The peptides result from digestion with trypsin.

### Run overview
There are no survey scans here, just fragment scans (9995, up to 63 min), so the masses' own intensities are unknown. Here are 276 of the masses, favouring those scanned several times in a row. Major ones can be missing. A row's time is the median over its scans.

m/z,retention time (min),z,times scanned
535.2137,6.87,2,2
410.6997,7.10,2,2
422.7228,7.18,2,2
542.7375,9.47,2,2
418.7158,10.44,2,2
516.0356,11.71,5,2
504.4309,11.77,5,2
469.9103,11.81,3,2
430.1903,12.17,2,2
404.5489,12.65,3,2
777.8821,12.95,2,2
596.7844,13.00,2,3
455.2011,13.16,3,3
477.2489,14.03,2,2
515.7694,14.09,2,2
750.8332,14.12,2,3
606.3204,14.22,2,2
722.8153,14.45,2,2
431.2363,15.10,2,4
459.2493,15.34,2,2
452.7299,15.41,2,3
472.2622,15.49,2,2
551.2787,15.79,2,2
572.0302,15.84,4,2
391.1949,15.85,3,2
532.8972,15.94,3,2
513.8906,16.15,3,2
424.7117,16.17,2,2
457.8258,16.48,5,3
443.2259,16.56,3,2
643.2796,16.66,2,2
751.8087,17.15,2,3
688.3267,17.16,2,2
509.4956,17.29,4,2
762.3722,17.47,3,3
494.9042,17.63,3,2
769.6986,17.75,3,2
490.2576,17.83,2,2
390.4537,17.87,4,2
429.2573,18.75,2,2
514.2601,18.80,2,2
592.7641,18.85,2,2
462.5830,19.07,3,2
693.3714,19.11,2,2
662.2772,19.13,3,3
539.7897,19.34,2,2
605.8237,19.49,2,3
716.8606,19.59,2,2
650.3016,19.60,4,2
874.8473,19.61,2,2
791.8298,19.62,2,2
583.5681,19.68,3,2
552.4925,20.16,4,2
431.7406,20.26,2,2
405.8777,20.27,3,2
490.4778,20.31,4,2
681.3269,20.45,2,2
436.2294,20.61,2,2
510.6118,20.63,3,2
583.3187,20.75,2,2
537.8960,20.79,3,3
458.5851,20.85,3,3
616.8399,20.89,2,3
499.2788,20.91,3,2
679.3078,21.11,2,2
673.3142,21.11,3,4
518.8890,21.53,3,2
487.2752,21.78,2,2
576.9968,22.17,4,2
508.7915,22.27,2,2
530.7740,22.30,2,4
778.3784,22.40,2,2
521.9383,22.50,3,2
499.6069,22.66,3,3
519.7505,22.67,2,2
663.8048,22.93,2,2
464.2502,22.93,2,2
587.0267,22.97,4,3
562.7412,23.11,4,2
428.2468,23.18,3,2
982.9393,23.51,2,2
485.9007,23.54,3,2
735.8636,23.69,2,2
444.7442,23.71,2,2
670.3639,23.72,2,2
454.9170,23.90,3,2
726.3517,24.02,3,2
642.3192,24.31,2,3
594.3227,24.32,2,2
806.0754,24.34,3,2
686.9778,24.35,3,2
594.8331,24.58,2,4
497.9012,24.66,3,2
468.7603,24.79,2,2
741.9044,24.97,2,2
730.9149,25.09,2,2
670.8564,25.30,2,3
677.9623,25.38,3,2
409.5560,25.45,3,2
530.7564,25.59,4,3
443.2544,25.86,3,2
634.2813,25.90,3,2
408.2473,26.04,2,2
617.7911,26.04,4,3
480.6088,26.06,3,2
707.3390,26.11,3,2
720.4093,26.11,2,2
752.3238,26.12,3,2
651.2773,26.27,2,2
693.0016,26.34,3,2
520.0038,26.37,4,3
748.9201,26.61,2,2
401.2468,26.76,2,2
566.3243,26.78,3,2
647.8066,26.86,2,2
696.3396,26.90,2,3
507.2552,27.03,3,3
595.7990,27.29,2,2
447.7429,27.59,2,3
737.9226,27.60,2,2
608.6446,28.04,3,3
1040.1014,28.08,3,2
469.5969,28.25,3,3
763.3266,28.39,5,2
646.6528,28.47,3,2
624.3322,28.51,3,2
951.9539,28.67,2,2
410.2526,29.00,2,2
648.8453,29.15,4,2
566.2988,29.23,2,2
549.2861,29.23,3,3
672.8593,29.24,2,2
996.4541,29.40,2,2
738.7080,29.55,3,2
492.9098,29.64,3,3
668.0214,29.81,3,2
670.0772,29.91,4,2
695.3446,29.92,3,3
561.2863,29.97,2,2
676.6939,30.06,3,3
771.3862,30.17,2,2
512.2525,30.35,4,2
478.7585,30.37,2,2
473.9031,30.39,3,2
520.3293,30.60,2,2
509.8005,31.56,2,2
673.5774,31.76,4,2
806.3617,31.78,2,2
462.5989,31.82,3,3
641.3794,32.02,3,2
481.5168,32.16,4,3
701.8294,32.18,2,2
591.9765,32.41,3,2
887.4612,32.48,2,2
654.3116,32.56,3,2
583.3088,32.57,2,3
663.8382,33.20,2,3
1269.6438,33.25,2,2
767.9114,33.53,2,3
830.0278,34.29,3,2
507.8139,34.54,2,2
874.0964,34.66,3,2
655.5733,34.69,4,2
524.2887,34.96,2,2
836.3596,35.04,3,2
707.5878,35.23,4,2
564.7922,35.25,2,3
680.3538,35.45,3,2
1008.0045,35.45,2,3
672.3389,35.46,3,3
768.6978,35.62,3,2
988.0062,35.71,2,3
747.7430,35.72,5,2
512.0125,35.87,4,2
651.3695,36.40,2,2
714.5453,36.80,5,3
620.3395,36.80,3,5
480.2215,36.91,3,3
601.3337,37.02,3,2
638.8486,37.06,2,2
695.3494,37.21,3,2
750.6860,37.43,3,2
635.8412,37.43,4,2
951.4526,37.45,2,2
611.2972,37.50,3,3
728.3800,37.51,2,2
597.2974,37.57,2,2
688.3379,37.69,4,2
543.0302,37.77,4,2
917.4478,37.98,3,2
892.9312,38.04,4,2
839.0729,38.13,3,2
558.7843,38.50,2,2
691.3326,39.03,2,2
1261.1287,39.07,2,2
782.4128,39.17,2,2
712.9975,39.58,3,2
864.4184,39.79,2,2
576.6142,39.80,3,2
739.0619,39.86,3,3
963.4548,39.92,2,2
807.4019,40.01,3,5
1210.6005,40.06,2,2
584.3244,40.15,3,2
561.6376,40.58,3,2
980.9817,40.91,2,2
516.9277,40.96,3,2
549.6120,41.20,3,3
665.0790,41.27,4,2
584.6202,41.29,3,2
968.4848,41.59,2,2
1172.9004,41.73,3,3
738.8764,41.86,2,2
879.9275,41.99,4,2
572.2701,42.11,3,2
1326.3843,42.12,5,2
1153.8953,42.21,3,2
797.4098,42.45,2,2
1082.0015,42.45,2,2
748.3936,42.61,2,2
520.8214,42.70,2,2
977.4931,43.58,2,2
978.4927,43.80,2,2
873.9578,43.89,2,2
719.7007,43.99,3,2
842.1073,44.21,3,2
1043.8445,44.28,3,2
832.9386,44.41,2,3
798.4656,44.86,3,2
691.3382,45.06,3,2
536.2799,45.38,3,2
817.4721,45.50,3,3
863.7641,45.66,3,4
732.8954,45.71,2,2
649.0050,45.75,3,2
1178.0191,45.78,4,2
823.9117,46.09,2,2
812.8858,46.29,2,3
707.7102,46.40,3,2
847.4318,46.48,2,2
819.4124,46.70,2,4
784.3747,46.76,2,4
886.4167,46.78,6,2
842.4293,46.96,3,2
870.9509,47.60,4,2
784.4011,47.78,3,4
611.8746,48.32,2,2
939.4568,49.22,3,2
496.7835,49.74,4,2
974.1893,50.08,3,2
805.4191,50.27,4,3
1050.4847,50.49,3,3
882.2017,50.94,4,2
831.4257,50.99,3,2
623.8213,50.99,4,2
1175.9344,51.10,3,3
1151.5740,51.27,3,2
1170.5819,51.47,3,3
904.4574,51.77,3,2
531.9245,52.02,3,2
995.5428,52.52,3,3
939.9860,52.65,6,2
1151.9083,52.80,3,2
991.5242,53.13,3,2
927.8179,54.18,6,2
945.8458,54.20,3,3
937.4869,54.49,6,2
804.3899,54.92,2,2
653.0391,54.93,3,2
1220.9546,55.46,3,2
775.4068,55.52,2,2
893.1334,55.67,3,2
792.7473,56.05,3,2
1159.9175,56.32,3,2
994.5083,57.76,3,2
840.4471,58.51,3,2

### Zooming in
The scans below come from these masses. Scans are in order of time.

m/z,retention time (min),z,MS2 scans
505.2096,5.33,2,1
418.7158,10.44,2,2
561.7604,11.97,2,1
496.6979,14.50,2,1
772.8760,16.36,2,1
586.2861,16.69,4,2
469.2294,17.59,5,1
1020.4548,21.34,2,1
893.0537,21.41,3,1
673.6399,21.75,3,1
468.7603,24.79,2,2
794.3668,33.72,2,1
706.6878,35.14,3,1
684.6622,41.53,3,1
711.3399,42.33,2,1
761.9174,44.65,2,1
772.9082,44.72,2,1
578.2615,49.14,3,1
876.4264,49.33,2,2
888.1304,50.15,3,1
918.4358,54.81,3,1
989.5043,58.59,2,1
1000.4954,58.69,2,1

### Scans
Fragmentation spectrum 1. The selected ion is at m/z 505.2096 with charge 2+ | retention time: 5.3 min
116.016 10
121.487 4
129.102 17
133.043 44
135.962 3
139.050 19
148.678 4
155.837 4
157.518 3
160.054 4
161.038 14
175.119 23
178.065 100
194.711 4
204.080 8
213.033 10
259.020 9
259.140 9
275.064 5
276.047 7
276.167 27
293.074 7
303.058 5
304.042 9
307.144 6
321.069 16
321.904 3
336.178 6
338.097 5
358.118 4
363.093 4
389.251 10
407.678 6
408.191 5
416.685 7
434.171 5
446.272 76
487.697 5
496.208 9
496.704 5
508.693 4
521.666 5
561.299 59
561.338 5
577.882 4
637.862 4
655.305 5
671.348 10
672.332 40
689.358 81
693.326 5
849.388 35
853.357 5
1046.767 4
Peptide: C[Carbamidomethyl]C[Carbamidomethyl]QDGLTR
Posterior probability: 90%
Matched peaks: y1 = 175.12 | y2 = 276.17 | y3 = 389.25 | y4 = 446.27 | y5 = 561.30 | y6 = 689.36 | y7 = 849.39 | b2 = 321.07 | y2-NH3 = 259.14 | y6-H2O = 671.35 | y6-NH3 = 672.33 | y6-H2O++ = 336.18 | y7-NH3++ = 416.69 | b2-H2O = 303.06 | a1 = 133.04 | a2 = 293.07 | parent-H2O++ = 496.21 | parent-NH3++ = 496.70

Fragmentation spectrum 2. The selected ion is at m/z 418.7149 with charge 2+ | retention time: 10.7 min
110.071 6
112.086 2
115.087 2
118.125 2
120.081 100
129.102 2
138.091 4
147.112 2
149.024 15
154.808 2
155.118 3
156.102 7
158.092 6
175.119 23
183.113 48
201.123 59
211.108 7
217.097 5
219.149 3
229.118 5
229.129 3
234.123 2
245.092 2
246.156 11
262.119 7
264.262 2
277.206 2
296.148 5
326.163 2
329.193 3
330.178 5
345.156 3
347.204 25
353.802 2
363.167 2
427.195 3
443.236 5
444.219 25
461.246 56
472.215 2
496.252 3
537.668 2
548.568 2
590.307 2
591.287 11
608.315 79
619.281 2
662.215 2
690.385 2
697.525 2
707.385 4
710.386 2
Peptide: EVFNTAR
Posterior probability: 99%
Matched peaks: y1 = 175.12 | y2 = 246.16 | y3 = 347.20 | y4 = 461.25 | y5 = 608.32 | y6 = 707.39 | b2 = 229.12 | y1-NH3 = 158.09 | y2-NH3 = 229.13 | y3-H2O = 329.19 | y3-NH3 = 330.18 | y4-H2O = 443.24 | y4-NH3 = 444.22 | y5-H2O = 590.31 | y5-NH3++ = 296.15 | b2-H2O = 211.11 | b4-H2O = 472.22 | a2 = 201.12 | int FN-CO = 234.12 | int FN = 262.12 | int FNT-H2O = 345.16 | int FNT = 363.17 | immonium R-NH3 = 112.09 | immonium F = 120.08

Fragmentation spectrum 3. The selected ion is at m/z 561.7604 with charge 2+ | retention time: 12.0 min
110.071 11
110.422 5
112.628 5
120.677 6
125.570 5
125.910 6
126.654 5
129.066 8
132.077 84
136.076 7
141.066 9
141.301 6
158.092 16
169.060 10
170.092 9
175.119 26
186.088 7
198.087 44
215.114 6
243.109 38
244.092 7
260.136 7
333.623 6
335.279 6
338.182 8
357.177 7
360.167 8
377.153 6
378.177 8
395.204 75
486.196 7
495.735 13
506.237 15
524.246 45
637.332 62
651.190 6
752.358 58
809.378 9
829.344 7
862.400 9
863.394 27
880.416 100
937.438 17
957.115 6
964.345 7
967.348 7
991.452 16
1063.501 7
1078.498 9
Peptide: [Carbamidomethyl]-GQQDLEGYR
Posterior probability: 75%
Matched peaks: y1 = 175.12 | y2 = 338.18 | y3 = 395.20 | y4 = 524.25 | y5 = 637.33 | y6 = 752.36 | y7 = 880.42 | b2 = 243.11 | b4 = 486.20 | y1-NH3 = 158.09 | y3-NH3 = 378.18 | y4-H2O = 506.24 | y7-H2O = 862.40 | y7-NH3 = 863.39 | y8-NH3 = 991.45 | y8-H2O++ = 495.74 | a2 = 215.11 | int QD = 244.09 | int QDL = 357.18 | immonium Y = 136.08

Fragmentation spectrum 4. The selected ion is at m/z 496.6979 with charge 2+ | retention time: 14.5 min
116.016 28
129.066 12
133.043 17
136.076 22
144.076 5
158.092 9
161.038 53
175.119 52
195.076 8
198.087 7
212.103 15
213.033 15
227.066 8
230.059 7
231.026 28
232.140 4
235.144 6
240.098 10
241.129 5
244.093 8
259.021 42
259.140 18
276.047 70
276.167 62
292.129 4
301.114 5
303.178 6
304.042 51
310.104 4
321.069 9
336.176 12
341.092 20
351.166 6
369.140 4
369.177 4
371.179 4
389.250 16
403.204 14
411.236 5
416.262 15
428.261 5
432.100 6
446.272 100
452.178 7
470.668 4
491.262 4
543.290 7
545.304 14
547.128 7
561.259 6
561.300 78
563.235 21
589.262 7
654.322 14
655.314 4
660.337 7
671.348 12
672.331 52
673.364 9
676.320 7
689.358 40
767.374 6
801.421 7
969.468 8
Compared with scan 1, the neutral mass is about 17.02 Da lighter. Recurring here: that scan's b2, y1, y2, y3, y4 and y5. Shifted by that mass: that scan's y6 to 672.33.
Peptide: C[Carbamidomethyl]C[Carbamidomethyl]Q[Ammonia-loss]DGLTR
Posterior probability: 90%
Matched peaks: y1 = 175.12 | y2 = 276.17 | y3 = 389.25 | y4 = 446.27 | y5 = 561.30 | y6 = 672.33 | b2 = 321.07 | b3 = 432.10 | b4 = 547.13 | y1-NH3 = 158.09 | y2-NH3 = 259.14 | y4-H2O = 428.26 | y5-H2O = 543.29 | y6-H2O = 654.32 | a1 = 133.04 | int Q[Ammonia-loss]D = 227.07

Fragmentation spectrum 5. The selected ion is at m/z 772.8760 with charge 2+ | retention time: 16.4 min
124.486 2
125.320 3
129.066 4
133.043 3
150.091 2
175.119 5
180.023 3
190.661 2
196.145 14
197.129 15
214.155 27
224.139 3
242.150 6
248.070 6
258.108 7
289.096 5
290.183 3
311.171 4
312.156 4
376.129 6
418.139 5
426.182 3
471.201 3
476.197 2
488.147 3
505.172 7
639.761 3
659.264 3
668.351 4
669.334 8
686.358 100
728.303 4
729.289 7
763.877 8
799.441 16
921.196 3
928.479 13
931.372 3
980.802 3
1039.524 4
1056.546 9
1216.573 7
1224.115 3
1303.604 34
Peptide: QISC[Carbamidomethyl]QEIPGQQTR
Posterior probability: 99%
Matched peaks: y1 = 175.12 | y6 = 686.36 | y7 = 799.44 | y8 = 928.48 | y9 = 1056.55 | y10 = 1216.57 | y11 = 1303.60 | b2 = 242.15 | y6-H2O = 668.35 | y6-NH3 = 669.33 | y9-NH3 = 1039.52 | b2-H2O = 224.14 | b3-H2O = 311.17 | b3-NH3 = 312.16 | b4-H2O = 471.20 | b6-H2O = 728.30 | b6-NH3 = 729.29 | a2 = 214.16 | parent-H2O++ = 763.88 | int SC[Carbamidomethyl] = 248.07 | int QE = 258.11 | int C[Carbamidomethyl]Q = 289.10 | int SC[Carbamidomethyl]Q = 376.13 | int C[Carbamidomethyl]QE = 418.14 | int SC[Carbamidomethyl]QE = 505.17 | immonium C(cam) = 133.04

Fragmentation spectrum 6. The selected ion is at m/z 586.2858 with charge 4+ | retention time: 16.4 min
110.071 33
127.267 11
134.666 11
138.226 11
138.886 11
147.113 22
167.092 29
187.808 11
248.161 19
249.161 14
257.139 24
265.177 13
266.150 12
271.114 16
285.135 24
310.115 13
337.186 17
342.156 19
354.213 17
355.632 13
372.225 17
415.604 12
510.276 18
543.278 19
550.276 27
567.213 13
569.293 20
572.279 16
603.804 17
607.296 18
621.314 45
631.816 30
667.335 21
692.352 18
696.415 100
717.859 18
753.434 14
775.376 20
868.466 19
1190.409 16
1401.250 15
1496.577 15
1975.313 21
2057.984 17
Peptide: HFPPAAATDTAADAHD[Carbamidomethyl]PARPGAK
Posterior probability: 55%
Lower-ranked matches: HFPPAAATDTAAD[Carbamidomethyl]AHDPARPGAK, probability 10%
Matched peaks (best match): y1 = 147.11 | y4 = 372.23 | y7 = 696.42 | y8 = 868.47 | y12++ = 631.82 | y13++ = 667.34 | y14++ = 717.86 | y15++ = 775.38 | y21 = 2057.98 | b2 = 285.14 | b5 = 550.28 | b6 = 621.31 | b7 = 692.35 | y4-H2O = 354.21 | a2 = 257.14 | int PPA = 266.15 | int HD[Carbamidomethyl] = 310.12 | int PPAA = 337.19 | immonium H = 110.07

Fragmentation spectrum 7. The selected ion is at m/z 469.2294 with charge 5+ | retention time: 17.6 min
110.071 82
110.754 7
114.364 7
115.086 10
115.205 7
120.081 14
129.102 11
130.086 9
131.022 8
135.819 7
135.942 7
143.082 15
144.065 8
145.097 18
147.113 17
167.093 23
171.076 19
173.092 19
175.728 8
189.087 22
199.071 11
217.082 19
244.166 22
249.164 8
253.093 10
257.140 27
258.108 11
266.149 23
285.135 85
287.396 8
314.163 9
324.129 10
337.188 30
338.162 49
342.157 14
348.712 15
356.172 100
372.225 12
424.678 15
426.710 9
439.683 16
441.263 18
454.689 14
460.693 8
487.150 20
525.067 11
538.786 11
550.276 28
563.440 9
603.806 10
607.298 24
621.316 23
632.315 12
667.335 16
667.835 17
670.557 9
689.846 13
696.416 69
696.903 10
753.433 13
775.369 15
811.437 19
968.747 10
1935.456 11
Peptide: HFPPAAATDTAADAH[Carbamidomethyl]DPARPGAK
Posterior probability: 35%
Matched peaks: y1 = 147.11 | y4 = 372.23 | y7 = 696.42 | y7++ = 348.71 | y8 = 811.44 | y10++ = 538.79 | y13++ = 667.34 | y15++ = 775.37 | b2 = 285.14 | b5 = 550.28 | b6 = 621.32 | y1-H2O = 129.10 | y1-NH3 = 130.09 | a2 = 257.14 | int AAD = 258.11 | int PPA = 266.15 | int PPAA = 337.19 | immonium H = 110.07 | immonium F = 120.08 | y13++ isotope = 667.84

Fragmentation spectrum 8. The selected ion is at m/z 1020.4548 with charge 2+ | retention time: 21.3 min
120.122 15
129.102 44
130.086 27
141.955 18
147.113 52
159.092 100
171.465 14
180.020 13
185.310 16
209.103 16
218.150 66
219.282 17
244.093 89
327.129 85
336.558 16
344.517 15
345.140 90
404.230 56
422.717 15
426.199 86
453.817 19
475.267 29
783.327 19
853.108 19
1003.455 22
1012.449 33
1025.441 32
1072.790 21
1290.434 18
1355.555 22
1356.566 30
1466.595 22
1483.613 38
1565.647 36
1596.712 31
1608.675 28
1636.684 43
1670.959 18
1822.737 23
Peptide: DQTVIQNTDGNNNEAWAK and a sodium ion in place of a proton (+21.982 Da), position not fixed by the fragments
Posterior probability: 90%
Matched peaks: y1 = 147.11 | y2 = 218.15 | y3 = 404.23 | y4 = 475.27 | y9 = 1025.44 | y12 = 1355.56 | y13 = 1483.61 | y14 = 1596.71 | b2 = 244.09 | b3 = 345.14 | b14 = 1565.65 | b15 = 1636.68 | y1-H2O = 129.10 | y1-NH3 = 130.09 | y13-NH3 = 1466.60 | b3-H2O = 327.13 | b4-H2O = 426.20 | immonium W = 159.09 | y12 isotope = 1356.57

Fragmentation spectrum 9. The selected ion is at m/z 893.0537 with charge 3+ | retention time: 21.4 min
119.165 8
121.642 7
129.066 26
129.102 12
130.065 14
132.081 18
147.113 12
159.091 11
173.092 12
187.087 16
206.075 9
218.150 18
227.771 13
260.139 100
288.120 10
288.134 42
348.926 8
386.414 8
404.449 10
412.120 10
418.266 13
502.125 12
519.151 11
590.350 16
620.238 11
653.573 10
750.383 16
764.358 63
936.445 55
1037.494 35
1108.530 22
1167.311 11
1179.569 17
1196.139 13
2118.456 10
Peptide: TWQDC[Carbamidomethyl]DYKDSAQAATGEC[Carbamidomethyl]TATVAK
Posterior probability: 90%
Matched peaks: y1 = 147.11 | y2 = 218.15 | y4 = 418.27 | y6 = 590.35 | y7 = 750.38 | y9 = 936.45 | y10 = 1037.49 | y11 = 1108.53 | y12 = 1179.57 | b2 = 288.13 | y1-H2O = 129.10 | a2 = 260.14 | int AT = 173.09 | int TGE = 288.12 | int QDC[Carbamidomethyl]D = 519.15 | immonium W = 159.09

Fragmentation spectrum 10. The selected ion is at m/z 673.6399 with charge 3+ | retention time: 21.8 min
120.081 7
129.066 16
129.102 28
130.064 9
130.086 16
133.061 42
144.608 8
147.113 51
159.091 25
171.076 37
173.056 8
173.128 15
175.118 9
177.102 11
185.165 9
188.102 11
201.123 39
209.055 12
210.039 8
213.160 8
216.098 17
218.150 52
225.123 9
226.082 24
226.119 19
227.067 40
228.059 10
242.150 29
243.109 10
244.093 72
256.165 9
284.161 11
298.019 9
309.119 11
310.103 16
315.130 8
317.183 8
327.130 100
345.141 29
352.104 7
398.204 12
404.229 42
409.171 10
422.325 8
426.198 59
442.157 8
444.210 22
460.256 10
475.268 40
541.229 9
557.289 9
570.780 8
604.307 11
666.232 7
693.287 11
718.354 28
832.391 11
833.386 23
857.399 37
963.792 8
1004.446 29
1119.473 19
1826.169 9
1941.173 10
Compared with scan 8, the neutral mass is about 21.00 Da lighter. The peaks in common include scan 8's b2, b3, y1, y2, y3 and y4. Moved by the same mass: that scan's y9 to 1004.45.
Peptide: DQTVIQNTDGNN[Deamidated]NEAWAK
Posterior probability: 75%
Lower-ranked matches: DQTVIQNTDGN[Deamidated]NNEAWAK, probability 25%
Matched peaks (best match): y1 = 147.11 | y2 = 218.15 | y3 = 404.23 | y4 = 475.27 | y5 = 604.31 | y6 = 718.35 | y7 = 833.39 | y9 = 1004.45 | y10 = 1119.47 | b2 = 244.09 | b3 = 345.14 | b4 = 444.21 | b5 = 557.29 | y1-H2O = 129.10 | y1-NH3 = 130.09 | y2-NH3 = 201.12 | b2-H2O = 226.08 | b2-NH3 = 227.07 | b3-H2O = 327.13 | b4-H2O = 426.20 | a2 = 216.10 | int DG = 173.06 | int VI-CO = 185.17 | int VI = 213.16 | int IQ = 242.15 | int QN = 243.11 | int NEA = 315.13 | immonium W = 159.09

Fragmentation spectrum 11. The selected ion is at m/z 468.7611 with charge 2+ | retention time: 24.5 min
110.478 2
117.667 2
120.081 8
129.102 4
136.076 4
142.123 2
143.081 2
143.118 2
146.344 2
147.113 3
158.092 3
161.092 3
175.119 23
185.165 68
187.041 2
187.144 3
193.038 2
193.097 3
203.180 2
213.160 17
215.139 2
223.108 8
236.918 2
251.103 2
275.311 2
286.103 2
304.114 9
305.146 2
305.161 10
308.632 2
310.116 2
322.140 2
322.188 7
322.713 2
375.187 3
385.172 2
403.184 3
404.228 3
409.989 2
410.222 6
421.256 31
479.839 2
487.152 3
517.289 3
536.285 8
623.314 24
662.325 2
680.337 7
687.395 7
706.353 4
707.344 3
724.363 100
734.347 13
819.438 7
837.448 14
Peptide: VLTSDVFR
Posterior probability: 99%
Matched peaks: y1 = 175.12 | y2 = 322.19 | y3 = 421.26 | y4 = 536.29 | y5 = 623.31 | y6 = 724.36 | y7 = 837.45 | b2 = 213.16 | y1-NH3 = 158.09 | y2-NH3 = 305.16 | y3-NH3 = 404.23 | y6-H2O = 706.35 | y7-H2O = 819.44 | y7-H2O++ = 410.22 | a2 = 185.17 | int LT-CO = 187.14 | int LT = 215.14 | int TSD-H2O = 286.10 | int TSD = 304.11 | int TSDV = 403.18 | immonium F = 120.08

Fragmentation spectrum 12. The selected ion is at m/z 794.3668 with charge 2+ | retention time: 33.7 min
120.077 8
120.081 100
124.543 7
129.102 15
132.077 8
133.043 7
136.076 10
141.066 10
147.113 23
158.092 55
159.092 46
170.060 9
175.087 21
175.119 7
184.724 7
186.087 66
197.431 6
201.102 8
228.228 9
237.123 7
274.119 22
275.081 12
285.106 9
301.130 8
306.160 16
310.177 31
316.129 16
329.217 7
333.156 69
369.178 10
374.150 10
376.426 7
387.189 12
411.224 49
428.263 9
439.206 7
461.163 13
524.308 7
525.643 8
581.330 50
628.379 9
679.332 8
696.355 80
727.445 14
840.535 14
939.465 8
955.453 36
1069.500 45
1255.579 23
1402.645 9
Peptide: NAFWNC[Carbamidomethyl]VN[Deamidated]GITYK
Posterior probability: 99%
Matched peaks: y1 = 147.11 | y2 = 310.18 | y3 = 411.22 | y4 = 524.31 | y5 = 581.33 | y6 = 696.36 | y8 = 955.45 | y9 = 1069.50 | y10 = 1255.58 | y11 = 1402.65 | b2 = 186.09 | b3 = 333.16 | y1-H2O = 129.10 | y6-NH3 = 679.33 | b3-NH3 = 316.13 | a2 = 158.09 | int NC[Carbamidomethyl] = 275.08 | int WN = 301.13 | int NC[Carbamidomethyl]V = 374.15 | int N[Deamidated]GIT = 387.19 | int WNC[Carbamidomethyl] = 461.16 | immonium F = 120.08 | immonium C(cam) = 133.04 | immonium Y = 136.08 | immonium W = 159.09

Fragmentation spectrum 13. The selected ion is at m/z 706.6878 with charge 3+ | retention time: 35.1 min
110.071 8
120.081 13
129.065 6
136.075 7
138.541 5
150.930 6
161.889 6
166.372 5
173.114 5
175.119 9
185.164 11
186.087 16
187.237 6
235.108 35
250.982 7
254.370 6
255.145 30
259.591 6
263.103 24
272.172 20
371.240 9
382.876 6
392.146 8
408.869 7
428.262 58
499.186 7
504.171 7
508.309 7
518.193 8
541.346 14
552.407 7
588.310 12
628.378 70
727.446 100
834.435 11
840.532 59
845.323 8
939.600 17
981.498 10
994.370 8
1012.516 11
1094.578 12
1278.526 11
Peptide: DFEQNTDGSGQVIVSIGVPR
Posterior probability: 99%
Matched peaks: y1 = 175.12 | y2 = 272.17 | y3 = 371.24 | y4 = 428.26 | y5 = 541.35 | y6 = 628.38 | y7 = 727.45 | y8 = 840.53 | y9 = 939.60 | b2 = 263.10 | b3 = 392.15 | b9 = 994.37 | b12 = 1278.53 | y2-NH3 = 255.15 | a2 = 235.11 | int GQ = 186.09 | immonium F = 120.08

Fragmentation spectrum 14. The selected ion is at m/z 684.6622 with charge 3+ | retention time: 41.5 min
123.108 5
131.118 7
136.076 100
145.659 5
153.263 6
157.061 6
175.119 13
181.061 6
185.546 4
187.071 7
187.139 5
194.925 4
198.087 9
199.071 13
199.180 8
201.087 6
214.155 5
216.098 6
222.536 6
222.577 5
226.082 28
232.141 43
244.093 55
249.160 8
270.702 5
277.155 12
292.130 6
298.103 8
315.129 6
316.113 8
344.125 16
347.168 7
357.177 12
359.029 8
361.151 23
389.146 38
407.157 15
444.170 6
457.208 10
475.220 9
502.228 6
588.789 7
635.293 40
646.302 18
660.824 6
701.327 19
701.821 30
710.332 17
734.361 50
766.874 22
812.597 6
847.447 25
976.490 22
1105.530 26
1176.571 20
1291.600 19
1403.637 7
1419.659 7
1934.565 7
Peptide: ENYLIQDAEEIVC[Carbamidomethyl]KDGR
Posterior probability: 99%
Matched peaks: y1 = 175.12 | y2 = 232.14 | y3 = 347.17 | y5 = 635.29 | y6 = 734.36 | y7 = 847.45 | y8 = 976.49 | y9 = 1105.53 | y10 = 1176.57 | y10++ = 588.79 | y11 = 1291.60 | y11++ = 646.30 | y12 = 1419.66 | y12++ = 710.33 | y13++ = 766.87 | b2 = 244.09 | b3 = 407.16 | y12-H2O++ = 701.33 | y12-NH3++ = 701.82 | b2-H2O = 226.08 | b3-H2O = 389.15 | b4-H2O = 502.23 | a2 = 216.10 | int DA = 187.07 | int AE = 201.09 | int YL-CO = 249.16 | int YL = 277.16 | int DAE-H2O = 298.10 | int QDA = 315.13 | int DAE = 316.11 | int IQD = 357.18 | int QDAE = 444.17 | immonium Y = 136.08

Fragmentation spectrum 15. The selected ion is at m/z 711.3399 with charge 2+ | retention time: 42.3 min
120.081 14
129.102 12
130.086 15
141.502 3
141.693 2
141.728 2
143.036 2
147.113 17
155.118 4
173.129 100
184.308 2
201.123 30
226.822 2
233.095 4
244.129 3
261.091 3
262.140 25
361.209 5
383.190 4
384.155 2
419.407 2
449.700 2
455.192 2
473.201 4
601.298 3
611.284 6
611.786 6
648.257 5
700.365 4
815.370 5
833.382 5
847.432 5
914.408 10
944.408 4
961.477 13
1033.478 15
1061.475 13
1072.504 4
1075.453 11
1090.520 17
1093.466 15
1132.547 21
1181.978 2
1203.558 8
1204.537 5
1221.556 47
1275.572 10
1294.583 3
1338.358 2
Peptide: not identified

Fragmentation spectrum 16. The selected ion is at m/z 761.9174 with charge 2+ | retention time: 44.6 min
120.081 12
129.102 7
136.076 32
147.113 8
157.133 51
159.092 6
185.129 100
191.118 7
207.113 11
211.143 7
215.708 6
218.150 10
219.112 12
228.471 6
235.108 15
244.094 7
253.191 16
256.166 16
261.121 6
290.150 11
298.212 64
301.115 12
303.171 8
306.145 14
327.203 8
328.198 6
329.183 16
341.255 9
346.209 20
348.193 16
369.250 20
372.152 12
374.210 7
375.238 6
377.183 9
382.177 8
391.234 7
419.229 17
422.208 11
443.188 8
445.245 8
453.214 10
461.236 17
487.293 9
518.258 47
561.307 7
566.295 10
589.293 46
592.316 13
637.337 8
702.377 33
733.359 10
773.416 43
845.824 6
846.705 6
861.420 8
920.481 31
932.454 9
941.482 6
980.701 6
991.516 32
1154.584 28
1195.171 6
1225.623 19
Peptide: ALLAYAFALAGDQAK
Posterior probability: 99%
Matched peaks: y1 = 147.11 | y2 = 218.15 | y3 = 346.21 | y4 = 461.24 | y5 = 518.26 | y6 = 589.29 | y7 = 702.38 | y8 = 773.42 | y9 = 920.48 | y10 = 991.52 | y11 = 1154.58 | y12 = 1225.62 | b2 = 185.13 | b3 = 298.21 | b4 = 369.25 | y1-H2O = 129.10 | y3-H2O = 328.20 | y3-NH3 = 329.18 | a2 = 157.13 | a4 = 341.26 | int AF-CO = 191.12 | int AY-CO = 207.11 | int AF = 219.11 | int AY = 235.11 | int DQ = 244.09 | int ALA = 256.17 | int AFA = 290.15 | int GDQ = 301.12 | int AYA = 306.15 | int LAY = 348.19 | int AGDQ = 372.15 | int YAF = 382.18 | int LAYA = 419.23 | int AYAF = 453.21 | immonium F = 120.08 | immonium Y = 136.08

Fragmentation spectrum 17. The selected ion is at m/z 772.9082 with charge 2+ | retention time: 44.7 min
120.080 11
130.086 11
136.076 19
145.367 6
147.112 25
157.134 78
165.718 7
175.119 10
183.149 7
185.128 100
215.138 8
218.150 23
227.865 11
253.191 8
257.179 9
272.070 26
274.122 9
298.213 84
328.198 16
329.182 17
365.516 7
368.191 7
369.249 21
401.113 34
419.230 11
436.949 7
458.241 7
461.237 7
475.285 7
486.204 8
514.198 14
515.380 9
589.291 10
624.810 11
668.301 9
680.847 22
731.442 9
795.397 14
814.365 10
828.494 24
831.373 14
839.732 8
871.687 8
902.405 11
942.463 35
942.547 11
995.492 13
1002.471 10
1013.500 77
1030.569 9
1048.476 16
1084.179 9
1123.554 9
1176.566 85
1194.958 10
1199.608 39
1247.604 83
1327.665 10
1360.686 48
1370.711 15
Peptide: unknown

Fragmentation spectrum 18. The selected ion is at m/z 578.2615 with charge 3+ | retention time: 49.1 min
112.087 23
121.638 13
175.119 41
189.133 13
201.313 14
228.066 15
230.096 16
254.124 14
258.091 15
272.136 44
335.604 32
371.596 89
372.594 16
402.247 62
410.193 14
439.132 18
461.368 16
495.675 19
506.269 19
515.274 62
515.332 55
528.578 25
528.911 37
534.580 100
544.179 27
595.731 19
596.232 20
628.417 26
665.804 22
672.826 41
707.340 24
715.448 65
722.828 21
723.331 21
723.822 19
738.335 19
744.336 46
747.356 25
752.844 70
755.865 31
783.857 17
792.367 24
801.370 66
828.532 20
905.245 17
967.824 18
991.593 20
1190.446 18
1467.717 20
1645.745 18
Peptide: MPC[Carbamidomethyl]AEDYLSLILNR with a calcium ion in place of two protons (+37.947 Da); the site is not settled
Posterior probability: 90%
Matched peaks: y1 = 175.12 | y3 = 402.25 | y4 = 515.33 | y5 = 628.42 | y6 = 715.45 | y7 = 828.53 | y8 = 991.59 | y11++ = 672.83 | y12++ = 752.84 | y13++ = 801.37 | y13+++ = 534.58 | b7 = 905.25 | y2-NH3 = 272.14 | y12-NH3++ = 744.34 | y13-H2O++ = 792.37 | immonium R-NH3 = 112.09

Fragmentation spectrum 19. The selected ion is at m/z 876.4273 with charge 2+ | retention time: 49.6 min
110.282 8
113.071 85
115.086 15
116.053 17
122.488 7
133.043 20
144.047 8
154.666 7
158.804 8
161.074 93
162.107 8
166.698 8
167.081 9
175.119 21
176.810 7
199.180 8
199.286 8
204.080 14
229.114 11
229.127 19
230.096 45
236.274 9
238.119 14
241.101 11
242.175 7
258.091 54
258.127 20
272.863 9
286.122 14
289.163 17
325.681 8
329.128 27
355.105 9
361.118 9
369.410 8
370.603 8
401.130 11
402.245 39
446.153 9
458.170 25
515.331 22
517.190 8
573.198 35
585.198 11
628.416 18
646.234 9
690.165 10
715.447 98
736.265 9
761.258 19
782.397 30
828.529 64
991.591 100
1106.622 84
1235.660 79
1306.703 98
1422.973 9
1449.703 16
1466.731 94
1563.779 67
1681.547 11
Peptide: M[Carbamidomethyl]PC[Carbamidomethyl]AEDYLSLILNR
Posterior probability: 45%
Lower-ranked matches: [Carbamidomethyl]-MPC[Carbamidomethyl]AEDYLSLILNR, probability 45%
Matched peaks (best match): y1 = 175.12 | y2 = 289.16 | y3 = 402.25 | y4 = 515.33 | y5 = 628.42 | y6 = 715.45 | y7 = 828.53 | y8 = 991.59 | y9 = 1106.62 | y10 = 1235.66 | y11 = 1306.70 | y12 = 1466.73 | y13 = 1563.78 | y13++ = 782.40 | b2 = 286.12 | b3 = 446.15 | b4 = 517.19 | b5 = 646.23 | b6 = 761.26 | y12-NH3 = 1449.70 | a1 = 161.07 | a2 = 258.13 | int PC[Carbamidomethyl]-CO = 230.10 | int PC[Carbamidomethyl] = 258.09 | int PC[Carbamidomethyl]A = 329.13 | int C[Carbamidomethyl]AE = 361.12 | int PC[Carbamidomethyl]AE = 458.17 | int PC[Carbamidomethyl]AED = 573.20 | int PC[Carbamidomethyl]AEDY = 736.27 | immonium C(cam) = 133.04

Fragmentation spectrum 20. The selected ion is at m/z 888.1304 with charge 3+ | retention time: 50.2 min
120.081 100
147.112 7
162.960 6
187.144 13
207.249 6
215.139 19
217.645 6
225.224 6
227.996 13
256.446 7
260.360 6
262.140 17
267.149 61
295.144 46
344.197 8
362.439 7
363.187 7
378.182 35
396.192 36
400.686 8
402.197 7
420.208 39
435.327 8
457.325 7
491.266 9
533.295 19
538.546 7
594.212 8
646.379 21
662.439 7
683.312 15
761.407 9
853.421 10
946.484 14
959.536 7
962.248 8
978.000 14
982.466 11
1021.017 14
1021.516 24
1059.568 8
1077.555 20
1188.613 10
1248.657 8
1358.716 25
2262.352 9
Peptide: FFTLLSGSLNSHGLELNADILGTDK
Posterior probability: 99%
Matched peaks: y1 = 147.11 | y2 = 262.14 | y3 = 363.19 | y4 = 420.21 | y5 = 533.30 | y5++ = 267.15 | y6 = 646.38 | y7 = 761.41 | y9 = 946.48 | y10 = 1059.57 | y11 = 1188.61 | y13 = 1358.72 | y20++ = 1021.02 | y21++ = 1077.56 | b2 = 295.14 | b3 = 396.19 | y4-H2O = 402.20 | b3-H2O = 378.18 | b4-H2O = 491.27 | int TL-CO = 187.14 | int TL = 215.14 | immonium F = 120.08 | y20++ isotope = 1021.52

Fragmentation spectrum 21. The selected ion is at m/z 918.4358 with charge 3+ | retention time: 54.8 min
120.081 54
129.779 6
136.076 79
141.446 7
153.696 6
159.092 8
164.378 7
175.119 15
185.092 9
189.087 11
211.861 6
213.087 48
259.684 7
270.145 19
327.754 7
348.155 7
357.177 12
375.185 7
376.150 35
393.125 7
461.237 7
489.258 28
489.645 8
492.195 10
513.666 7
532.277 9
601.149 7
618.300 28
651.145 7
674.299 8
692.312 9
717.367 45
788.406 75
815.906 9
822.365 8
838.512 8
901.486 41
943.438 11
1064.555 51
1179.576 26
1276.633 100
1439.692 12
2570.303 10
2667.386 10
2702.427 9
Peptide: STVSLTC[Carbamidomethyl]MVTSFYPDYIAVEWQR
Posterior probability: 99%
Matched peaks: y1 = 175.12 | y3 = 489.26 | y4 = 618.30 | y5 = 717.37 | y6 = 788.41 | y7 = 901.49 | y8 = 1064.56 | y9 = 1179.58 | y10 = 1276.63 | y11 = 1439.69 | b2 = 189.09 | b4 = 375.19 | b3-H2O = 270.15 | b4-H2O = 357.18 | int PD-CO = 185.09 | int PD = 213.09 | int YPD = 376.15 | int TC[Carbamidomethyl]M = 393.13 | int TC[Carbamidomethyl]MV = 492.20 | immonium F = 120.08 | immonium Y = 136.08 | immonium W = 159.09

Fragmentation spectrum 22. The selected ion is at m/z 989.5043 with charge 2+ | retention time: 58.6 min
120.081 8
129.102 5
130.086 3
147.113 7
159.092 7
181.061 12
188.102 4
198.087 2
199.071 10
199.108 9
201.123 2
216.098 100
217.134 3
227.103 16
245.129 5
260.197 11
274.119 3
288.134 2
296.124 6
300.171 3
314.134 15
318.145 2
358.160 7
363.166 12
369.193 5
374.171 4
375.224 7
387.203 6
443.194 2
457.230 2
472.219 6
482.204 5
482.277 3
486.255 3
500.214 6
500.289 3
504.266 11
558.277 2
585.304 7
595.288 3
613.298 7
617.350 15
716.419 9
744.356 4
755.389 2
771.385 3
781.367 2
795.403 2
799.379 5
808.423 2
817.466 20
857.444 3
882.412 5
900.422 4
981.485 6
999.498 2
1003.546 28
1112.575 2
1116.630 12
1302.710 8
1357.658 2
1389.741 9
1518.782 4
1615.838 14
Peptide: SQFPESWLWTVIEDLK
Posterior probability: 99%
Matched peaks: y1 = 147.11 | y2 = 260.20 | y3 = 375.22 | y4 = 504.27 | y5 = 617.35 | y6 = 716.42 | y7 = 817.47 | y8 = 1003.55 | y9 = 1116.63 | y10 = 1302.71 | y11 = 1389.74 | y12 = 1518.78 | y13 = 1615.84 | y13++ = 808.42 | b2 = 216.10 | b3 = 363.17 | y1-H2O = 129.10 | y1-NH3 = 130.09 | y4-H2O = 486.26 | b2-H2O = 198.09 | b2-NH3 = 199.07 | b4-NH3 = 443.19 | a2 = 188.10 | int PE-CO = 199.11 | int TV = 201.12 | int FP-CO = 217.13 | int PE = 227.10 | int FP = 245.13 | int SW = 274.12 | int WT = 288.13 | int PES-H2O = 296.12 | int WL = 300.17 | int PES = 314.13 | int IED = 358.16 | int SWL-H2O = 369.19 | int FPE = 374.17 | int SWL = 387.20 | int VIED = 457.23 | int PESW = 500.21 | int LWTV = 500.29 | int PESWL = 613.30 | int PESWLW = 799.38 | immonium F = 120.08 | immonium W = 159.09

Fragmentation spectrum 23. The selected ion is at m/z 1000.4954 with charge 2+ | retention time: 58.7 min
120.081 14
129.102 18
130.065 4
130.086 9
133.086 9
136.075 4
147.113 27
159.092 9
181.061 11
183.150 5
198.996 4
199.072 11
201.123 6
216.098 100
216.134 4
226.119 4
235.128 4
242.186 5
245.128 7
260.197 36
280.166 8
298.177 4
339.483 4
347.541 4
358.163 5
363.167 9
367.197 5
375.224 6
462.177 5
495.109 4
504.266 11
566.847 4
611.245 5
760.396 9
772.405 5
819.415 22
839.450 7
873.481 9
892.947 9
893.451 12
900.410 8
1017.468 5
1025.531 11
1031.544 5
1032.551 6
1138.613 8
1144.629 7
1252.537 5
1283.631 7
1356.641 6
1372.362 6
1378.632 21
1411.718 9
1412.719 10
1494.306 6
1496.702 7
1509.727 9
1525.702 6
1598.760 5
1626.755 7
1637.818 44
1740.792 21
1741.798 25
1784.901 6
Relative to scan 22, this peptide measures about 21.98 Da heavier. Recurring here: scan 22's b2, b3, y1, y2 and y3. Moved by the same mass: scan 22's y7 to 839.45, y8 to 1025.53, y9 to 1138.61, y11 to 1411.72, y13 to 1637.82.
Peptide: SQFPESWLWTVIEDLK with a sodium ion in place of a proton (+21.982 Da) (unlocalised)
Posterior probability: 90%
Matched peaks: y1 = 147.11 | y2 = 260.20 | y3 = 375.22 | y7 = 839.45 | y8 = 1025.53 | y9 = 1138.61 | y11 = 1411.72 | y13 = 1637.82 | y13++ = 819.42 | y14 = 1784.90 | y14++ = 892.95 | b2 = 216.10 | b3 = 363.17 | b14 = 1740.79 | y1-H2O = 129.10 | y1-NH3 = 130.09 | y2-H2O = 242.19 | y8-H2O++ = 504.27 | b2-NH3 = 199.07 | int TV = 201.12 | int FP = 245.13 | immonium F = 120.08 | immonium W = 159.09 | y14++ isotope = 893.45 | y11 isotope = 1412.72 | b14 isotope = 1741.80

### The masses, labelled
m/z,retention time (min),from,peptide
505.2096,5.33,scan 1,C[Carbamidomethyl]C[Carbamidomethyl]QDGLTR
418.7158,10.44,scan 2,EVFNTAR
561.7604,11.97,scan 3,[Carbamidomethyl]-GQQDLEGYR (uncertain)
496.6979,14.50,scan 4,C[Carbamidomethyl]C[Carbamidomethyl]Q[Ammonia-loss]DGLTR
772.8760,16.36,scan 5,QISC[Carbamidomethyl]QEIPGQQTR
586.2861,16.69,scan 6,HFPPAAATDTAADAHD[Carbamidomethyl]PARPGAK (uncertain)
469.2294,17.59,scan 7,HFPPAAATDTAADAH[Carbamidomethyl]DPARPGAK (only a guess)
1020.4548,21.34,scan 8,"DQTVIQNTDGNNNEAWAK and a sodium ion in place of a proton (+21.982 Da), position not fixed by the fragments"
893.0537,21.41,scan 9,TWQDC[Carbamidomethyl]DYKDSAQAATGEC[Carbamidomethyl]TATVAK
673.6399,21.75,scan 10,DQTVIQNTDGNN[Deamidated]NEAWAK (site uncertain)
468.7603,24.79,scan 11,VLTSDVFR
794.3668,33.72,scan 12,NAFWNC[Carbamidomethyl]VN[Deamidated]GITYK
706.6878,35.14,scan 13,DFEQNTDGSGQVIVSIGVPR
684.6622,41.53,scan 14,ENYLIQDAEEIVC[Carbamidomethyl]KDGR
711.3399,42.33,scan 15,not assigned
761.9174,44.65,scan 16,ALLAYAFALAGDQAK
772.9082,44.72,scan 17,not assigned
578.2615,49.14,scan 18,"MPC[Carbamidomethyl]AEDYLSLILNR and a calcium ion in place of two protons (+37.947 Da), position not fixed by the fragments"
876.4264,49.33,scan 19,M[Carbamidomethyl]PC[Carbamidomethyl]AEDYLSLILNR (site uncertain)
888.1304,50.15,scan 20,FFTLLSGSLNSHGLELNADILGTDK
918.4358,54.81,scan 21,STVSLTC[Carbamidomethyl]MVTSFYPDYIAVEWQR
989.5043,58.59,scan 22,SQFPESWLWTVIEDLK
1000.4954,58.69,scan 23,SQFPESWLWTVIEDLK with a sodium ion in place of a proton (+21.982 Da) (unlocalised)